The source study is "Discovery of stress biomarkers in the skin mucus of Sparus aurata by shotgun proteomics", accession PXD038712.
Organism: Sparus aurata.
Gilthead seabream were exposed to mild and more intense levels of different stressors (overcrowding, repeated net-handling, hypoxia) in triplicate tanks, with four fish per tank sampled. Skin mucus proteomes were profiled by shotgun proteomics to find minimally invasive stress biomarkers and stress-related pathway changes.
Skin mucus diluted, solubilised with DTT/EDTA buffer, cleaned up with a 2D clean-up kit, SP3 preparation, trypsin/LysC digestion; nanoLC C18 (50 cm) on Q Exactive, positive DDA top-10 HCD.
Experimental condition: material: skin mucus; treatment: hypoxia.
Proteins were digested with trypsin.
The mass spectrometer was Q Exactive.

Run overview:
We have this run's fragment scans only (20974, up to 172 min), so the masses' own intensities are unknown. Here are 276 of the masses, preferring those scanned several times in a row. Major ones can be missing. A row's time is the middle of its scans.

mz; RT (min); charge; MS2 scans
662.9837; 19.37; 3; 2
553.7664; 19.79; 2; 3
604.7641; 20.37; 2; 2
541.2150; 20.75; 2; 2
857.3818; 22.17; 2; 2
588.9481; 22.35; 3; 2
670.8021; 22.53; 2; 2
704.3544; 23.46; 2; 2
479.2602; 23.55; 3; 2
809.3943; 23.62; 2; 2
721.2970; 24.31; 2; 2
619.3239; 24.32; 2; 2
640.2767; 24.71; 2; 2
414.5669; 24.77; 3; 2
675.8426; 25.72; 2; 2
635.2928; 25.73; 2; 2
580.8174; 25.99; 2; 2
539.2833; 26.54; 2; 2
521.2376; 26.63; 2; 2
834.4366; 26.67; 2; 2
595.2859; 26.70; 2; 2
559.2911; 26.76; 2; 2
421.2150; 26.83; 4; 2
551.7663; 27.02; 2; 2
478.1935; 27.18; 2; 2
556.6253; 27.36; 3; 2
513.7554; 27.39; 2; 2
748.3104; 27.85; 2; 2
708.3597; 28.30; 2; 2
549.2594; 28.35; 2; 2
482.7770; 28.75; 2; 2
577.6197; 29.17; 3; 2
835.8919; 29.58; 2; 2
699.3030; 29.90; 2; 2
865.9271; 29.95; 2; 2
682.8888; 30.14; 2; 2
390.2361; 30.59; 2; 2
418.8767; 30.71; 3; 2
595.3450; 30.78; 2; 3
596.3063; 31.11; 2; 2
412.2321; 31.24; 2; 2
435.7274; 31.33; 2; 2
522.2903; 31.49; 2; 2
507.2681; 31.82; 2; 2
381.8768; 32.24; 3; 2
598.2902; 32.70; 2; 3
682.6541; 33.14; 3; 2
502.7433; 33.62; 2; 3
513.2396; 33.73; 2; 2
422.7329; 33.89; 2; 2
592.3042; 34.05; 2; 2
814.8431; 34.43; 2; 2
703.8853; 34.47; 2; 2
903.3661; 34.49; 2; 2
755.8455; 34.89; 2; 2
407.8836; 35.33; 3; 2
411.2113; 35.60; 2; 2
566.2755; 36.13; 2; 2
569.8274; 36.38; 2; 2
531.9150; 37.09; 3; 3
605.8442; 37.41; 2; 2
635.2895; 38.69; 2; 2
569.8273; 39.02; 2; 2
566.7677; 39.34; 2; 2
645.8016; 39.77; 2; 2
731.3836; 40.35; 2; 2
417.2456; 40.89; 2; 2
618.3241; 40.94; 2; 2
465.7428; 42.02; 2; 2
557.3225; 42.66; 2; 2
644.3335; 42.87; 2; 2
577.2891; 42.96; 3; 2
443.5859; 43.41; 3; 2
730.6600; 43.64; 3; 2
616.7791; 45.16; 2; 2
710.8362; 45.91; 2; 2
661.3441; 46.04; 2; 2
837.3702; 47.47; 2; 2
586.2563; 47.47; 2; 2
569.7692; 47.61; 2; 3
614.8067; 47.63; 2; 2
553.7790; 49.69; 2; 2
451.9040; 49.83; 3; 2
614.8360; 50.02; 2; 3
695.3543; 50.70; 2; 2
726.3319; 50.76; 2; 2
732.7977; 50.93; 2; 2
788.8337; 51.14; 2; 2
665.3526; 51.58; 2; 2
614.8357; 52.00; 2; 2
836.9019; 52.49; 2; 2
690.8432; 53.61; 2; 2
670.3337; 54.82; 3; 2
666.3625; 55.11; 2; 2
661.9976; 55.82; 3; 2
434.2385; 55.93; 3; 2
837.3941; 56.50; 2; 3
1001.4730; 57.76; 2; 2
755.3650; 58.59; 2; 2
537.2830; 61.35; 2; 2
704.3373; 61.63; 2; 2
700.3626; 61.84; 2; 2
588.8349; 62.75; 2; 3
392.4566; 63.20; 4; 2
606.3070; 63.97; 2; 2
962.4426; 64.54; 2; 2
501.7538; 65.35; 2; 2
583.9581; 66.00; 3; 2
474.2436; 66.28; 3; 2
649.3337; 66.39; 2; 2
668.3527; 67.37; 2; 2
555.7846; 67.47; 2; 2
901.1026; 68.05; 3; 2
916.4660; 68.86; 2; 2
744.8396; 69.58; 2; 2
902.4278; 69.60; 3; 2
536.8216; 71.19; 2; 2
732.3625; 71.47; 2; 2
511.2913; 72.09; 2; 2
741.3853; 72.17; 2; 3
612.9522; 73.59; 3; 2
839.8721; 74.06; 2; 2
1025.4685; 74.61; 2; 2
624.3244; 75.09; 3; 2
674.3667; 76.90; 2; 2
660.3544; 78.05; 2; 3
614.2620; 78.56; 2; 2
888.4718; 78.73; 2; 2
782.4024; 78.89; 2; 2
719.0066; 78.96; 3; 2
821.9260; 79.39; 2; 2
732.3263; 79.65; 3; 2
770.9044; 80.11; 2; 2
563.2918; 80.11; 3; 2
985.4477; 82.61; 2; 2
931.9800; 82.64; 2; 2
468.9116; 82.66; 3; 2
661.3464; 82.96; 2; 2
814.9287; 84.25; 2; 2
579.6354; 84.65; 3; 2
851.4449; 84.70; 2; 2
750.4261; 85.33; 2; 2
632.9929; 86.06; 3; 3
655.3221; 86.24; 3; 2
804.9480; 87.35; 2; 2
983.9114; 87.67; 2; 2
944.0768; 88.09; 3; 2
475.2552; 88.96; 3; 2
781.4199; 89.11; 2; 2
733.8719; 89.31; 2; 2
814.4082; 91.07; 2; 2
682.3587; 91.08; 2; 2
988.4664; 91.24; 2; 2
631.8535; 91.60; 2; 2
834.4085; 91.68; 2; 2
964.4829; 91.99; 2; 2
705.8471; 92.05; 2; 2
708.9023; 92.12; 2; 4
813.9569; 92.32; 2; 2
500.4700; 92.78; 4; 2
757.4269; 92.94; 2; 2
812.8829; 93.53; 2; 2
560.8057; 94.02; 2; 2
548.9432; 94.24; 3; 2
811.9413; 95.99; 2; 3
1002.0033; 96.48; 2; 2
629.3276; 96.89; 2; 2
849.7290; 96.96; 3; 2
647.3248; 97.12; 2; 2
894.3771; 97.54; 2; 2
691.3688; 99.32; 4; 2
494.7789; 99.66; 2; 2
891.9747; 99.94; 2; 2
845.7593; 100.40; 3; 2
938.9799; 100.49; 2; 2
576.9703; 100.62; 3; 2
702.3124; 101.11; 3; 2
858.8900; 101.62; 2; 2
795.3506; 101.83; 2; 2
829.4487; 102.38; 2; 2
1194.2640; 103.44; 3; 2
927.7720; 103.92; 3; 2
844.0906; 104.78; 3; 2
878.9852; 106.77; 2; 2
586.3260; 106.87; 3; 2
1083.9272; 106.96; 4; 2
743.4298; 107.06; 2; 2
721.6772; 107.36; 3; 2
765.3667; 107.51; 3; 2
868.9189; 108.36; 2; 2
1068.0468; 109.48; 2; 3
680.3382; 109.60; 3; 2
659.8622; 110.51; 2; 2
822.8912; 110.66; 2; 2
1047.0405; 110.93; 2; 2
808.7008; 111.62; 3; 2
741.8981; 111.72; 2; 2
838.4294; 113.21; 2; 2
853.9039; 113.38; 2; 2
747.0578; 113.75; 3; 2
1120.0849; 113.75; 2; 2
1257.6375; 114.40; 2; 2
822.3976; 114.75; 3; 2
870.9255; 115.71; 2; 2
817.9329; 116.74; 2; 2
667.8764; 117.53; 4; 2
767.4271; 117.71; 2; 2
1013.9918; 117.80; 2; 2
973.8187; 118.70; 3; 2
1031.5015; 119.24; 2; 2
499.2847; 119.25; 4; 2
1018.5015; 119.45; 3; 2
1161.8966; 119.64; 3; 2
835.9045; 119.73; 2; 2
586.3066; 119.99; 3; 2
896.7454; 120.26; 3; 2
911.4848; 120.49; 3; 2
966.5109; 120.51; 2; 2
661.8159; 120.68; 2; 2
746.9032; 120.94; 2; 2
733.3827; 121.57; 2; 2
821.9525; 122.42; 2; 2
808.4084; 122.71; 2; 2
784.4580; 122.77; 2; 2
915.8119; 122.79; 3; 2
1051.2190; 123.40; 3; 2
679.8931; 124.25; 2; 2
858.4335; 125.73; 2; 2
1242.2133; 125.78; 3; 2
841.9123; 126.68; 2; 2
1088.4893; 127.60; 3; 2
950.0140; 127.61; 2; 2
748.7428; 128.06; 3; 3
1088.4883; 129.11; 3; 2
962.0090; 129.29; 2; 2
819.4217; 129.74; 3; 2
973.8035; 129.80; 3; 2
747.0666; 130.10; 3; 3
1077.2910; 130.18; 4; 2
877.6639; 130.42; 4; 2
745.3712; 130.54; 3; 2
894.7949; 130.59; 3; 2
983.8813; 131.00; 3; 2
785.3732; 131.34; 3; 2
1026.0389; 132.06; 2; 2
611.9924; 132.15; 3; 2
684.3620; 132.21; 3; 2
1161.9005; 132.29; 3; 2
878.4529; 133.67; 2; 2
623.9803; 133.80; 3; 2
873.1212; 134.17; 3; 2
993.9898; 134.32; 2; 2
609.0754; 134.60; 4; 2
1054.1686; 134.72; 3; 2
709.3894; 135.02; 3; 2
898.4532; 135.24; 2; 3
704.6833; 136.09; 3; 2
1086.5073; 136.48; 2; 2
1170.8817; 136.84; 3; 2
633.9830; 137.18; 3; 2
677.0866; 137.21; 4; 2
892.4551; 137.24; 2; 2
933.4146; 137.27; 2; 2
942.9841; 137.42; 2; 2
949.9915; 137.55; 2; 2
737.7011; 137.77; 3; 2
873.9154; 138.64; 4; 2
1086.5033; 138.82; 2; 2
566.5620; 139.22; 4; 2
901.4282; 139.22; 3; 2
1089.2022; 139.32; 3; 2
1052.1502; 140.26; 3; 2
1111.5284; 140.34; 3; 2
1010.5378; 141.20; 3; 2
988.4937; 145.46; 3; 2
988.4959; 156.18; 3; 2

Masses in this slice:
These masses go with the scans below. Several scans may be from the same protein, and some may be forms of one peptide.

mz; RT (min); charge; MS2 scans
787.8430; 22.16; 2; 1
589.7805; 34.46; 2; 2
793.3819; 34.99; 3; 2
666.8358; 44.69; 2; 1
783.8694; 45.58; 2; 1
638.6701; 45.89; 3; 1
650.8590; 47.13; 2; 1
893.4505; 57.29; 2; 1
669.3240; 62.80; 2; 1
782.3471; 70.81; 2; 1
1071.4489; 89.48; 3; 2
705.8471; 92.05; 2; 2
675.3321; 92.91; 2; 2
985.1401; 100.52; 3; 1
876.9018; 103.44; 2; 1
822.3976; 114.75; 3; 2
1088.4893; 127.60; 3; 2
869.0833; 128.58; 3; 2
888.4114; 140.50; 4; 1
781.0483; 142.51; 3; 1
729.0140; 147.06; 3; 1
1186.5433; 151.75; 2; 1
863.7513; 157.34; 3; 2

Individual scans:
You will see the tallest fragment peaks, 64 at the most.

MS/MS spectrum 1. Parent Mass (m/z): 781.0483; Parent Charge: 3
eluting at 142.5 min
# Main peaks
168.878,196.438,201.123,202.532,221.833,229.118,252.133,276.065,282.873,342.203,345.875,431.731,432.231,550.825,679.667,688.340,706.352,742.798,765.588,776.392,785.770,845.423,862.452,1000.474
Likeliest peptide: DLLWYAC[+57.0215]DLTLDPDTAFRR
Conf.: 0.60
From: Neoverrucotoxin subunit beta-like (LOC115571480, A0A671Y352), if the peptide is right
Peak assignments: 862.452 y7+, 431.731 y7++, 1000.474 y16++, 229.118 b2+, 342.203 b3+, 845.423 y7-NH3+, 201.123 a2+, 276.065 C[+57.0215]D internal, 688.340 PDTAFR internal

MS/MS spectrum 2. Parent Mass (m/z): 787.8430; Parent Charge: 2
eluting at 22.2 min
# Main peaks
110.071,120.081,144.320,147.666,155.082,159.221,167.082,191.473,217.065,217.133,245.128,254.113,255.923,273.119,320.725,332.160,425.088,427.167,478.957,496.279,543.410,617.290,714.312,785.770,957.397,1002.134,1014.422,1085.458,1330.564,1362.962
Likeliest peptide: FPSSAAGGSGPSHGSGGTG
Conf.: 0.90
From: Transitional endoplasmic reticulum ATPase (VCP, A0A671VWG5)
Peak assignments: 957.397 y12+, 1014.422 y13+, 1085.458 y14+, 1330.564 y17+, 714.312 y18++, 245.128 b2+, 332.160 b3+, 273.119 y4-H2O+, 217.133 a2+, 155.082 GP internal, 110.071 immonium H, 120.081 immonium F

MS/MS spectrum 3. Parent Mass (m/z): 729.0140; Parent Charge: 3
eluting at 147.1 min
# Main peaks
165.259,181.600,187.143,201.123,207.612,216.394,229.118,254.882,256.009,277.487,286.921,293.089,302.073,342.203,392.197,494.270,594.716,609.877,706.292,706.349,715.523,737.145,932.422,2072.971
Likeliest peptide: DLLWYAC[+57.0215]DLTLDPDTAFR
Conf.: 0.60
From: Neoverrucotoxin subunit beta-like (LOC115571480, A0A671Y352), if the peptide is right
Peak assignments: 494.270 y4+, 706.349 y6+, 229.118 b2+, 342.203 b3+, 201.123 a2+

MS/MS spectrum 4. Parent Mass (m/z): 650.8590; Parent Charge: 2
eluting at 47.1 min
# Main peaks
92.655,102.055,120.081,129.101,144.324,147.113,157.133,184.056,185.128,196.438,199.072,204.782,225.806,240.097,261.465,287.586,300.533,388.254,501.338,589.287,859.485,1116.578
Likeliest peptide: AIEQTEQLQLK
Conf.: 0.99
From: Myosin tail domain-containing protein (LOC115593208, A0A671VLB5)
Peak assignments: 147.113 y1+, 388.254 y3+, 501.338 y4+, 859.485 y7+, 1116.578 y9+, 185.128 b2+, 129.101 y1-H2O+, 157.133 a2+, 102.055 immonium E

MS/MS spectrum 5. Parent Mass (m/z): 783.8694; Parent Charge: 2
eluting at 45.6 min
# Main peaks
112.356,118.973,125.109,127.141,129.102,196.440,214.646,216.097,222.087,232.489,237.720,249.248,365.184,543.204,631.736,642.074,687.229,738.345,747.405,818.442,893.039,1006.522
Likeliest peptide: DTQSESTAPSVVSMK
Conf.: 0.90
From: NACHT, LRR and PYD domains-containing protein 5-like (LOC115590254, A0A671TP04)
Peak assignments: 365.184 y3+, 747.405 y7+, 818.442 y8+, 1006.522 y10+, 129.102 y1-H2O+, 543.204 b5-H2O+

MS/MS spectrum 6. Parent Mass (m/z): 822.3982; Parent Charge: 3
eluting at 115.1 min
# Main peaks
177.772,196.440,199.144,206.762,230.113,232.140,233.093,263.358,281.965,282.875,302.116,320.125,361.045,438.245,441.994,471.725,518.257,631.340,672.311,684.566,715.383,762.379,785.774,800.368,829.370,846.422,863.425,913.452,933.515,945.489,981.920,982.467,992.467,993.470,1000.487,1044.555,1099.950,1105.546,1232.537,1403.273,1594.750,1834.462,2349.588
Likeliest peptide: ATTHFNQLSMTQLETMINQEK
Conf.: 0.99
From: Neoverrucotoxin subunit beta-like (LOC115571480, A0A671Y352)
Peak assignments: 518.257 y4+, 631.340 y5+, 762.379 y6+, 863.425 y7+, 992.467 y8+, 1105.546 y9+, 672.311 b6+, 800.368 b7+, 913.452 b8+, 1000.487 b9+, 982.467 b9-H2O+, 302.116 SMT-H2O internal, 320.125 SMT internal, 993.470 y8+ isotope

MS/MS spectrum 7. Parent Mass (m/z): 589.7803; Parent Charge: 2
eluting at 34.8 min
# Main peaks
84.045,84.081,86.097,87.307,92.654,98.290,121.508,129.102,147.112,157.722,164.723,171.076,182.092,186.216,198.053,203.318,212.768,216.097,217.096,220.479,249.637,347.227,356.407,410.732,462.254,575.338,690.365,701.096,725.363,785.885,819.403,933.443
Likeliest peptide: GSTNEDLDSLK
Conf.: 0.99
From: Neoverrucotoxin subunit beta-like (LOC115571480, A0A671Y352)
Peak assignments: 147.112 y1+, 347.227 y3+, 462.254 y4+, 575.338 y5+, 690.365 y6+, 819.403 y7+, 933.443 y8+, 129.102 y1-H2O+, 84.045 immonium E-H2O, 84.081 immonium K-NH3, 86.097 immonium L/I

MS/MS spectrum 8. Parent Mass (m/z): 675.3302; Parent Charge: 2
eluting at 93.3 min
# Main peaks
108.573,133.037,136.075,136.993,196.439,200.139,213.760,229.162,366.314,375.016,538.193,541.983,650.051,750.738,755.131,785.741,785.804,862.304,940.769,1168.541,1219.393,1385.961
Likeliest peptide: AKPFAC[+57.0215]IEEER
Conf.: 0.30
From: Hematopoietic death receptor (LOC115582408, A0A671VX50), if the peptide is right
Peak assignments: 200.139 b2+

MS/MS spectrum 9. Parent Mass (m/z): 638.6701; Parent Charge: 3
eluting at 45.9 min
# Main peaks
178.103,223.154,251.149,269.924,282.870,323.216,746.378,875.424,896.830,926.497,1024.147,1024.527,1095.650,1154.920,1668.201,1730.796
Likeliest peptide: KLEQEALNLEGAEEGRK
Conf.: 0.60
From: Myosin-9 (MYH9, A0A671YFK1), if the peptide is right
Peak assignments: 746.378 y7+, 875.424 y8+, 926.497 b8+

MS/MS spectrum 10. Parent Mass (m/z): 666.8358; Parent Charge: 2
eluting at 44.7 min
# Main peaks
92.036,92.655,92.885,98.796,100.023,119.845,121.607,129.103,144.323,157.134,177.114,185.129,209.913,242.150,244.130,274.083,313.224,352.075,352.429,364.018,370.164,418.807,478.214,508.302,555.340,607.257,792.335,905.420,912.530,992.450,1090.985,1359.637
Likeliest peptide: LAGVSLGQEEDSK
Conf.: 0.99
From: Ubiquitin-conjugating enzyme E2 variant 3-like (uevld, A0A671XVE8)
Peak assignments: 478.214 y4+, 607.257 y5+, 792.335 y7+, 905.420 y8+, 992.450 y9+, 185.129 b2+, 242.150 b3+, 129.103 y1-H2O+, 157.134 a2+, 244.130 GVS internal

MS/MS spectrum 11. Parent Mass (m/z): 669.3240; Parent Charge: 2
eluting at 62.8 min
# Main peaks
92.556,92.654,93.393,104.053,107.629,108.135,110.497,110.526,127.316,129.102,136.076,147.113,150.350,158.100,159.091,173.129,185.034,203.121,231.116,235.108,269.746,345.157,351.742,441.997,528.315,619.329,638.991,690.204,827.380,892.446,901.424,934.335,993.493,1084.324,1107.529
Likeliest peptide: MVNTC[+57.0215]LTEELK
Conf.: 0.99
From: BolA family member 2B (BOLA2B, A0A671URR6)
Peak assignments: 147.113 y1+, 619.329 y5+, 892.446 y7+, 993.493 y8+, 1107.529 y9+, 231.116 b2+, 345.157 b3+, 129.102 y1-H2O+, 203.121 a2+, 104.053 immonium M

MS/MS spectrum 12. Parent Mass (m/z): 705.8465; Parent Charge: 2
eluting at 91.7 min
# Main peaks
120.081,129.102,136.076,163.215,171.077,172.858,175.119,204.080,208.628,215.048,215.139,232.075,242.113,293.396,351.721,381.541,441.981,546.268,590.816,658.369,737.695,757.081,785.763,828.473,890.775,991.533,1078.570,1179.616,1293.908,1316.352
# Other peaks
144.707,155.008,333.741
Likeliest peptide: AC[+57.0215]TSYGIPC[+57.0215]ILR
Conf.: 0.99
From: PurE domain-containing protein (PAICS, A0A671TYT7)
Peak assignments: 175.119 y1+, 658.369 y5+, 828.473 y7+, 991.533 y8+, 1078.570 y9+, 1179.616 y10+, 232.075 b2+, 204.080 a2+, 136.076 immonium Y

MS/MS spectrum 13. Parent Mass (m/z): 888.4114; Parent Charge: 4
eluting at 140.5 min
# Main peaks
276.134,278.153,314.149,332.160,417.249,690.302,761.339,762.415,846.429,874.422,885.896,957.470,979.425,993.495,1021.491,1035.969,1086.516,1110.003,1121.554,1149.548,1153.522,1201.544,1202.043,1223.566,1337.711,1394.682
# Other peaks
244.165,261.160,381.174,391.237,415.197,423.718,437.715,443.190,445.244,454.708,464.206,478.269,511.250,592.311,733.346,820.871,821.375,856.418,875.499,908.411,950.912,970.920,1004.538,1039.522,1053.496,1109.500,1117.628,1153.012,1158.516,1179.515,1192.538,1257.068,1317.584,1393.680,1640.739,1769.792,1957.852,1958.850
Likeliest peptide: FRC[+57.0215]PEALFQPSFLGMESC[+57.0215]GIHETTYNSIMK
Conf.: 0.99
From: a variant or close relative of Actin, non-muscle 6.2 (LOC115581364, A0A671UDE5)
Peak assignments: 278.153 y2+, 391.237 y3+, 478.269 y4+, 592.311 y5+, 856.418 y7+, 957.470 y8+, 1086.516 y9+, 1223.566 y10+, 1393.680 y12+, 1640.739 y14+, 820.871 y14++, 1769.792 y15+, 950.912 y16++, 1957.852 y17+, 979.425 y17++, 1035.969 y18++, 1109.500 y19++, 1153.012 y20++, 1201.544 y21++, 464.206 b3+, 690.302 b5+, 761.339 b6+, 381.174 b6++, 874.422 b7+, 437.715 b7++, 1021.491 b8+, 511.250 b8++, 1149.548 b9+, 970.920 y17-NH3++, 1192.538 y21-H2O++, 1257.068 y22-NH3++, 733.346 a6+, 846.429 a7+, 993.495 a8+, 1121.554 a9+, 261.160 LF internal, 276.134 FQ internal, 314.149 PSF-H2O internal, 332.160 PSF internal, 445.244 PSFL internal, 821.375 y14++ isotope, 1110.003 y19++ isotope, 1153.522 y20++ isotope, 1202.043 y21++ isotope, 1394.682 y12+ isotope, 1958.850 y17+ isotope

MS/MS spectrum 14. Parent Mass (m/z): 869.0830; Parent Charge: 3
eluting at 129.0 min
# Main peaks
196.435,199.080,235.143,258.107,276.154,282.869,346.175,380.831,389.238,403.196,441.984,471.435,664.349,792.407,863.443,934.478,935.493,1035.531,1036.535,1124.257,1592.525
Likeliest peptide: LSYVALDFEQEM[+15.9949]QTAAQSSTLEK
Conf.: 0.90
From: Actin, non-muscle 6.2 (LOC115581364, A0A671UDE5)
Peak assignments: 276.154 y2+, 389.238 y3+, 664.349 y6+, 792.407 y7+, 863.443 y8+, 934.478 y9+, 1035.531 y10+, 346.175 b3-H2O+, 258.107 EQ internal, 1036.535 y10+ isotope

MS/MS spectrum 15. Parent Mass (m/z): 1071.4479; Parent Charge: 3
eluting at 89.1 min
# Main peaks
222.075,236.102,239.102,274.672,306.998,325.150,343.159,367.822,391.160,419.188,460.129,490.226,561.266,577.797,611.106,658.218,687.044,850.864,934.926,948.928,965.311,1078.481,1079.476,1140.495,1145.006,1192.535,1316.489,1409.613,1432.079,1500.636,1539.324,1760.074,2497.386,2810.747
Likeliest peptide: FPSSAAGGSGPSHGSGGTGSGPVFNEDNDDDLYG
Conf.: 0.60
From: Transitional endoplasmic reticulum ATPase (VCP, A0A671VWG5), if the peptide is right
Peak assignments: 239.102 y2+, 1316.489 y11+, 419.188 b4+, 490.226 b5+, 561.266 b6+, 1140.495 b13+, 850.864 b21++, 948.928 b23++, 1079.476 b25++, 1432.079 y31-H2O++, 343.159 PSSA internal, 391.160 FNE internal, 460.129 DNDD internal

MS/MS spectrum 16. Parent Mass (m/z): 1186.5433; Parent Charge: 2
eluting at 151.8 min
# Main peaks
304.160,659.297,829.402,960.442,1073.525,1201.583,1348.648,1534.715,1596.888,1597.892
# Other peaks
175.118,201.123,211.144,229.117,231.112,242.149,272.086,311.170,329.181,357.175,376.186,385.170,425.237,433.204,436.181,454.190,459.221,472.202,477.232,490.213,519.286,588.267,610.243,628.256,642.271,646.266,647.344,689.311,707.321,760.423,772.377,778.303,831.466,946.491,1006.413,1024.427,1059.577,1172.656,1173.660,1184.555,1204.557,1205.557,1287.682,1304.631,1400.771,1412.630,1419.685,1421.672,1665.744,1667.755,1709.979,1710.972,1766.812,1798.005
Likeliest peptide: DLFTETMDAFQIMGIPEEER
Conf.: 0.99
From: Myosin-9 (MYH9, A0A671YFK1)
Peak assignments: 175.118 y1+, 304.160 y2+, 433.204 y3+, 659.297 y5+, 772.377 y6+, 829.402 y7+, 960.442 y8+, 1073.525 y9+, 1201.583 y10+, 1348.648 y11+, 1419.685 y12+, 1534.715 y13+, 1665.744 y14+, 1766.812 y15+, 229.117 b2+, 376.186 b3+, 477.232 b4+, 707.321 b6+, 1024.427 b9+, 1412.630 b12+, 642.271 y5-NH3+, 1184.555 y10-NH3+, 459.221 b4-H2O+, 588.267 b5-H2O+, 689.311 b6-H2O+, 1006.413 b9-H2O+, 201.123 a2+, 211.144 IP internal, 242.149 QI internal

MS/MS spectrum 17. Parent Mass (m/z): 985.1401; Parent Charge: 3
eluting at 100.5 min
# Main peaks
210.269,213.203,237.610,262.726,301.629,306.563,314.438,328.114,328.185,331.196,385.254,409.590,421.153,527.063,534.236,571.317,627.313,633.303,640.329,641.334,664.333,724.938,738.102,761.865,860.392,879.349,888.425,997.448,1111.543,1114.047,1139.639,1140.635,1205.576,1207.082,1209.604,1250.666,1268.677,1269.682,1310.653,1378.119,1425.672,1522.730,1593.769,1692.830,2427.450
Likeliest peptide: VVETDPSPYC[+57.0215]IVAPDTVIHC[+57.0215]EGEPIR
Conf.: 0.99
From: Transitional endoplasmic reticulum ATPase (VCP, A0A671VWG5)
Peak assignments: 385.254 y3+, 571.317 y5+, 860.392 y7+, 997.448 y8+, 1209.604 y10+, 1310.653 y11+, 1425.672 y12+, 1522.730 y13+, 761.865 y13++, 1593.769 y14+, 1692.830 y15+, 1205.576 y21++, 1378.119 y24++, 328.185 b3+, 421.153 PYC[+57.0215] internal, 534.236 PYC[+57.0215]I internal, 633.303 PYC[+57.0215]IV internal

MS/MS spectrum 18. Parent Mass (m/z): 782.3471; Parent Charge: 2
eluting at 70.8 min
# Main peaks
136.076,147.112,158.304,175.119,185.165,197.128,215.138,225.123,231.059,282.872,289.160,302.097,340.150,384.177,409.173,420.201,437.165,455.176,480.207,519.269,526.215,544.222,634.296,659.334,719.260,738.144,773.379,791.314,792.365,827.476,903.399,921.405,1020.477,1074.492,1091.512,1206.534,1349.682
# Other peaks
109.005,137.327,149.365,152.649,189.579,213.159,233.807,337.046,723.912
Likeliest peptide: ELDDAVESADVMNR
Conf.: 0.90
From: Myosin-9 (MYH9, A0A671YFK1)
Peak assignments: 175.119 y1+, 289.160 y2+, 420.201 y3+, 519.269 y4+, 634.296 y5+, 792.365 y7+, 921.405 y8+, 1020.477 y9+, 1091.512 y10+, 1206.534 y11+, 544.222 b5+, 903.399 y8-H2O+, 1074.492 y10-NH3+, 225.123 b2-H2O+, 340.150 b3-H2O+, 455.176 b4-H2O+, 526.215 b5-H2O+, 215.138 a2+, 231.059 DD internal, 302.097 DDA internal

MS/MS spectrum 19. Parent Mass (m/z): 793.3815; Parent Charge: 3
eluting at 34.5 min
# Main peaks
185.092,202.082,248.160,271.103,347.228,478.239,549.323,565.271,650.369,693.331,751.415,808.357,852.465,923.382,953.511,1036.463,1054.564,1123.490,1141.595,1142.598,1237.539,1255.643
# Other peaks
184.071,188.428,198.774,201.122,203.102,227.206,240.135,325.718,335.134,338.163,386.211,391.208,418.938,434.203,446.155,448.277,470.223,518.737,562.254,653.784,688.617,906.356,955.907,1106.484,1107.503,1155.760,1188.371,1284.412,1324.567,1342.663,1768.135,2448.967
Likeliest peptide: [-17.0265]-QRAMSVASILTNTMEELEESR
Conf.: 0.60
From: Sodium channel protein (scn1lab, A0A671YIE5), if the peptide is right
Peak assignments: 1123.490 y9+, 562.254 y9++, 1237.539 y10+, 470.223 b4+, 1141.595 b11+, 1255.643 b12+, 1106.484 y9-NH3+, 1142.598 b11+ isotope

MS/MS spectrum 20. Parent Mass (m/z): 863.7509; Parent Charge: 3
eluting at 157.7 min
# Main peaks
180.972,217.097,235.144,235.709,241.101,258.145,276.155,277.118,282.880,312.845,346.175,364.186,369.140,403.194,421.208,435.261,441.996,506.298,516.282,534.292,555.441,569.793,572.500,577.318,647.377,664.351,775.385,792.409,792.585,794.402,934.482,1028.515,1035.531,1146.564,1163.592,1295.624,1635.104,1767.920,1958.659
Against scan 14, the neutral mass is about 16.00 Da lighter. The peaks in common include that scan's y2+, y6+, y7+, y9+ and y10+.
Likeliest peptide: LSYVALDFEQEMQTAAQSSTLEK
Conf.: 0.99
From: Actin, non-muscle 6.2 (LOC115581364, A0A671UDE5)
Peak assignments: 276.155 y2+, 577.318 y5+, 664.351 y6+, 792.409 y7+, 934.482 y9+, 1035.531 y10+, 1163.592 y11+, 364.186 b3+, 534.292 b5+, 647.377 b6+, 1295.624 b11+, 258.145 y2-H2O+, 775.385 y7-NH3+, 1146.564 y11-NH3+, 346.175 b3-H2O+, 516.282 b5-H2O+, 506.298 a5+, 277.118 FE internal, 421.208 SYVA internal

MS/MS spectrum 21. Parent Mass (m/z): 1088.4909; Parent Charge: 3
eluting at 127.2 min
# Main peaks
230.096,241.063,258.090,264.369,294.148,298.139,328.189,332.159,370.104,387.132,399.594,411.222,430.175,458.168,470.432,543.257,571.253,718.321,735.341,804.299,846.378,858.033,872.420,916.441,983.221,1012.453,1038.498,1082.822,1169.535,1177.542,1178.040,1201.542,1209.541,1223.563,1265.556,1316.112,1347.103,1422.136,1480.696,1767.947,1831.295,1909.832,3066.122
Likeliest peptide: C[+57.0215]PEALFQPSFLGMESC[+57.0215]GIHETTYNSIM[+15.9949]K
Conf.: 0.85
From: a variant or close relative of Actin, non-muscle 6.2 (LOC115581364, A0A671UDE5)
Peak assignments: 294.148 y2+, 872.420 y7+, 1209.541 y21++, 1347.103 y23++, 258.090 b2+, 387.132 b3+, 458.168 b4+, 571.253 b5+, 718.321 b6+, 846.378 b7+, 1177.542 b10+, 1909.832 y17-CH4SO+, 1012.453 b9-H2O+, 230.096 a2+, 430.175 a4+, 543.257 a5+, 298.139 PEA internal, 332.159 PSF internal, 411.222 PEAL internal

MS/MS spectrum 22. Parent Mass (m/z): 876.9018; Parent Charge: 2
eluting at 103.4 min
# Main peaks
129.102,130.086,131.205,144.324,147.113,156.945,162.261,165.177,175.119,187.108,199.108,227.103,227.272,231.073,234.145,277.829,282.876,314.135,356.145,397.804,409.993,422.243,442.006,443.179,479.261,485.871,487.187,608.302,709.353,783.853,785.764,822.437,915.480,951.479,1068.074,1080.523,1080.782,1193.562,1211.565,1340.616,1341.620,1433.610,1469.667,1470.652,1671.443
Likeliest peptide: no reliable match

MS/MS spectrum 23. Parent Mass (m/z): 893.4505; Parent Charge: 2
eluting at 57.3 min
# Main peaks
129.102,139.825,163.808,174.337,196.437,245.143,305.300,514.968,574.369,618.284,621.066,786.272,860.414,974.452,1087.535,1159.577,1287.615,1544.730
Likeliest peptide: KLEQEALNLEGAEEGR
Conf.: 0.90
From: Myosin-9 (MYH9, A0A671YFK1)
Peak assignments: 618.284 y6+, 860.414 y8+, 974.452 y9+, 1087.535 y10+, 1287.615 y12+, 1544.730 y14+

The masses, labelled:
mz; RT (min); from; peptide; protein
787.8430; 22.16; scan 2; FPSSAAGGSGPSHGSGGTG; VCP
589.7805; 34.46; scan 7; GSTNEDLDSLK; Neoverrucotoxin subunit beta-like (A0A671Y352)
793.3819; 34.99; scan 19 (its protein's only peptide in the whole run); [-17.0265]-QRAMSVASILTNTMEELEESR (uncertain); scn1lab, if the peptide is right (rests on one peptide)
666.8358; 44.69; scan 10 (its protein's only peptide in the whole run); LAGVSLGQEEDSK; uevld (rests on one peptide)
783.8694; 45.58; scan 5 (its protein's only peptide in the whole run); DTQSESTAPSVVSMK; NACHT, LRR and PYD domains-containing protein 5-like (A0A671TP04) (rests on one peptide)
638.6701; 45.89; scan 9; KLEQEALNLEGAEEGRK (uncertain); MYH9, if the peptide is right
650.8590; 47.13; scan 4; AIEQTEQLQLK; Myosin tail domain-containing protein (A0A671VLB5)
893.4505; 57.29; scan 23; KLEQEALNLEGAEEGR; MYH9
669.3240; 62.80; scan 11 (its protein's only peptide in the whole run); MVNTC[+57.0215]LTEELK; BOLA2B (rests on one peptide)
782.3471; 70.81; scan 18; ELDDAVESADVMNR; MYH9
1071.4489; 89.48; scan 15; FPSSAAGGSGPSHGSGGTGSGPVFNEDNDDDLYG (uncertain); VCP, if the peptide is right
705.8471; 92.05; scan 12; AC[+57.0215]TSYGIPC[+57.0215]ILR; PAICS
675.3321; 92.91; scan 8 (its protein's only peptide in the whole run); AKPFAC[+57.0215]IEEER (only a guess); Hematopoietic death receptor (A0A671VX50), if the peptide is right (rests on one peptide)
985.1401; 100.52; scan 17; VVETDPSPYC[+57.0215]IVAPDTVIHC[+57.0215]EGEPIR; VCP
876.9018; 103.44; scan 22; unknown; -
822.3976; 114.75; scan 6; ATTHFNQLSMTQLETMINQEK; Neoverrucotoxin subunit beta-like (A0A671Y352)
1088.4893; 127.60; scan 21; C[+57.0215]PEALFQPSFLGMESC[+57.0215]GIHETTYNSIM[+15.9949]K; a variant or close relative of Actin, non-muscle 6.2 (A0A671UDE5)
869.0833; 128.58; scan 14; LSYVALDFEQEM[+15.9949]QTAAQSSTLEK; Actin, non-muscle 6.2 (A0A671UDE5)
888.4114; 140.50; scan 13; FRC[+57.0215]PEALFQPSFLGMESC[+57.0215]GIHETTYNSIMK; a variant or close relative of Actin, non-muscle 6.2 (A0A671UDE5)
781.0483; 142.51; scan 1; DLLWYAC[+57.0215]DLTLDPDTAFRR (uncertain); Neoverrucotoxin subunit beta-like (A0A671Y352), if the peptide is right
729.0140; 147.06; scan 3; DLLWYAC[+57.0215]DLTLDPDTAFR (uncertain); Neoverrucotoxin subunit beta-like (A0A671Y352), if the peptide is right
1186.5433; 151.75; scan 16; DLFTETMDAFQIMGIPEEER; MYH9
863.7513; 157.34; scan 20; LSYVALDFEQEMQTAAQSSTLEK; Actin, non-muscle 6.2 (A0A671UDE5)

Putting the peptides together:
- Scans 2 and 17: 2 peptides of Transitional endoplasmic reticulum ATPase (VCP, A0A671VWG5). These scans cover residues 165-190 and 773-791 of its 806 residues. Scan 15 may belong here too.
- Scans 6 and 7: 2 peptides of Neoverrucotoxin subunit beta-like (LOC115571480, A0A671Y352). These scans cover residues 106-126 and 426-436 of its 701 residues. Scans 1 and 3 may belong here too.
- Scans 13, 14, 20 and 21: 3 peptides of Actin, non-muscle 6.2 (LOC115581364, A0A671UDE5) or of its close relatives.
- Scans 16, 18 and 23: 3 peptides of Myosin-9 (MYH9, A0A671YFK1). These scans cover residues 322-341, 1376-1391 and 1903-1916 of its 1960 residues. Scan 9 may belong here too.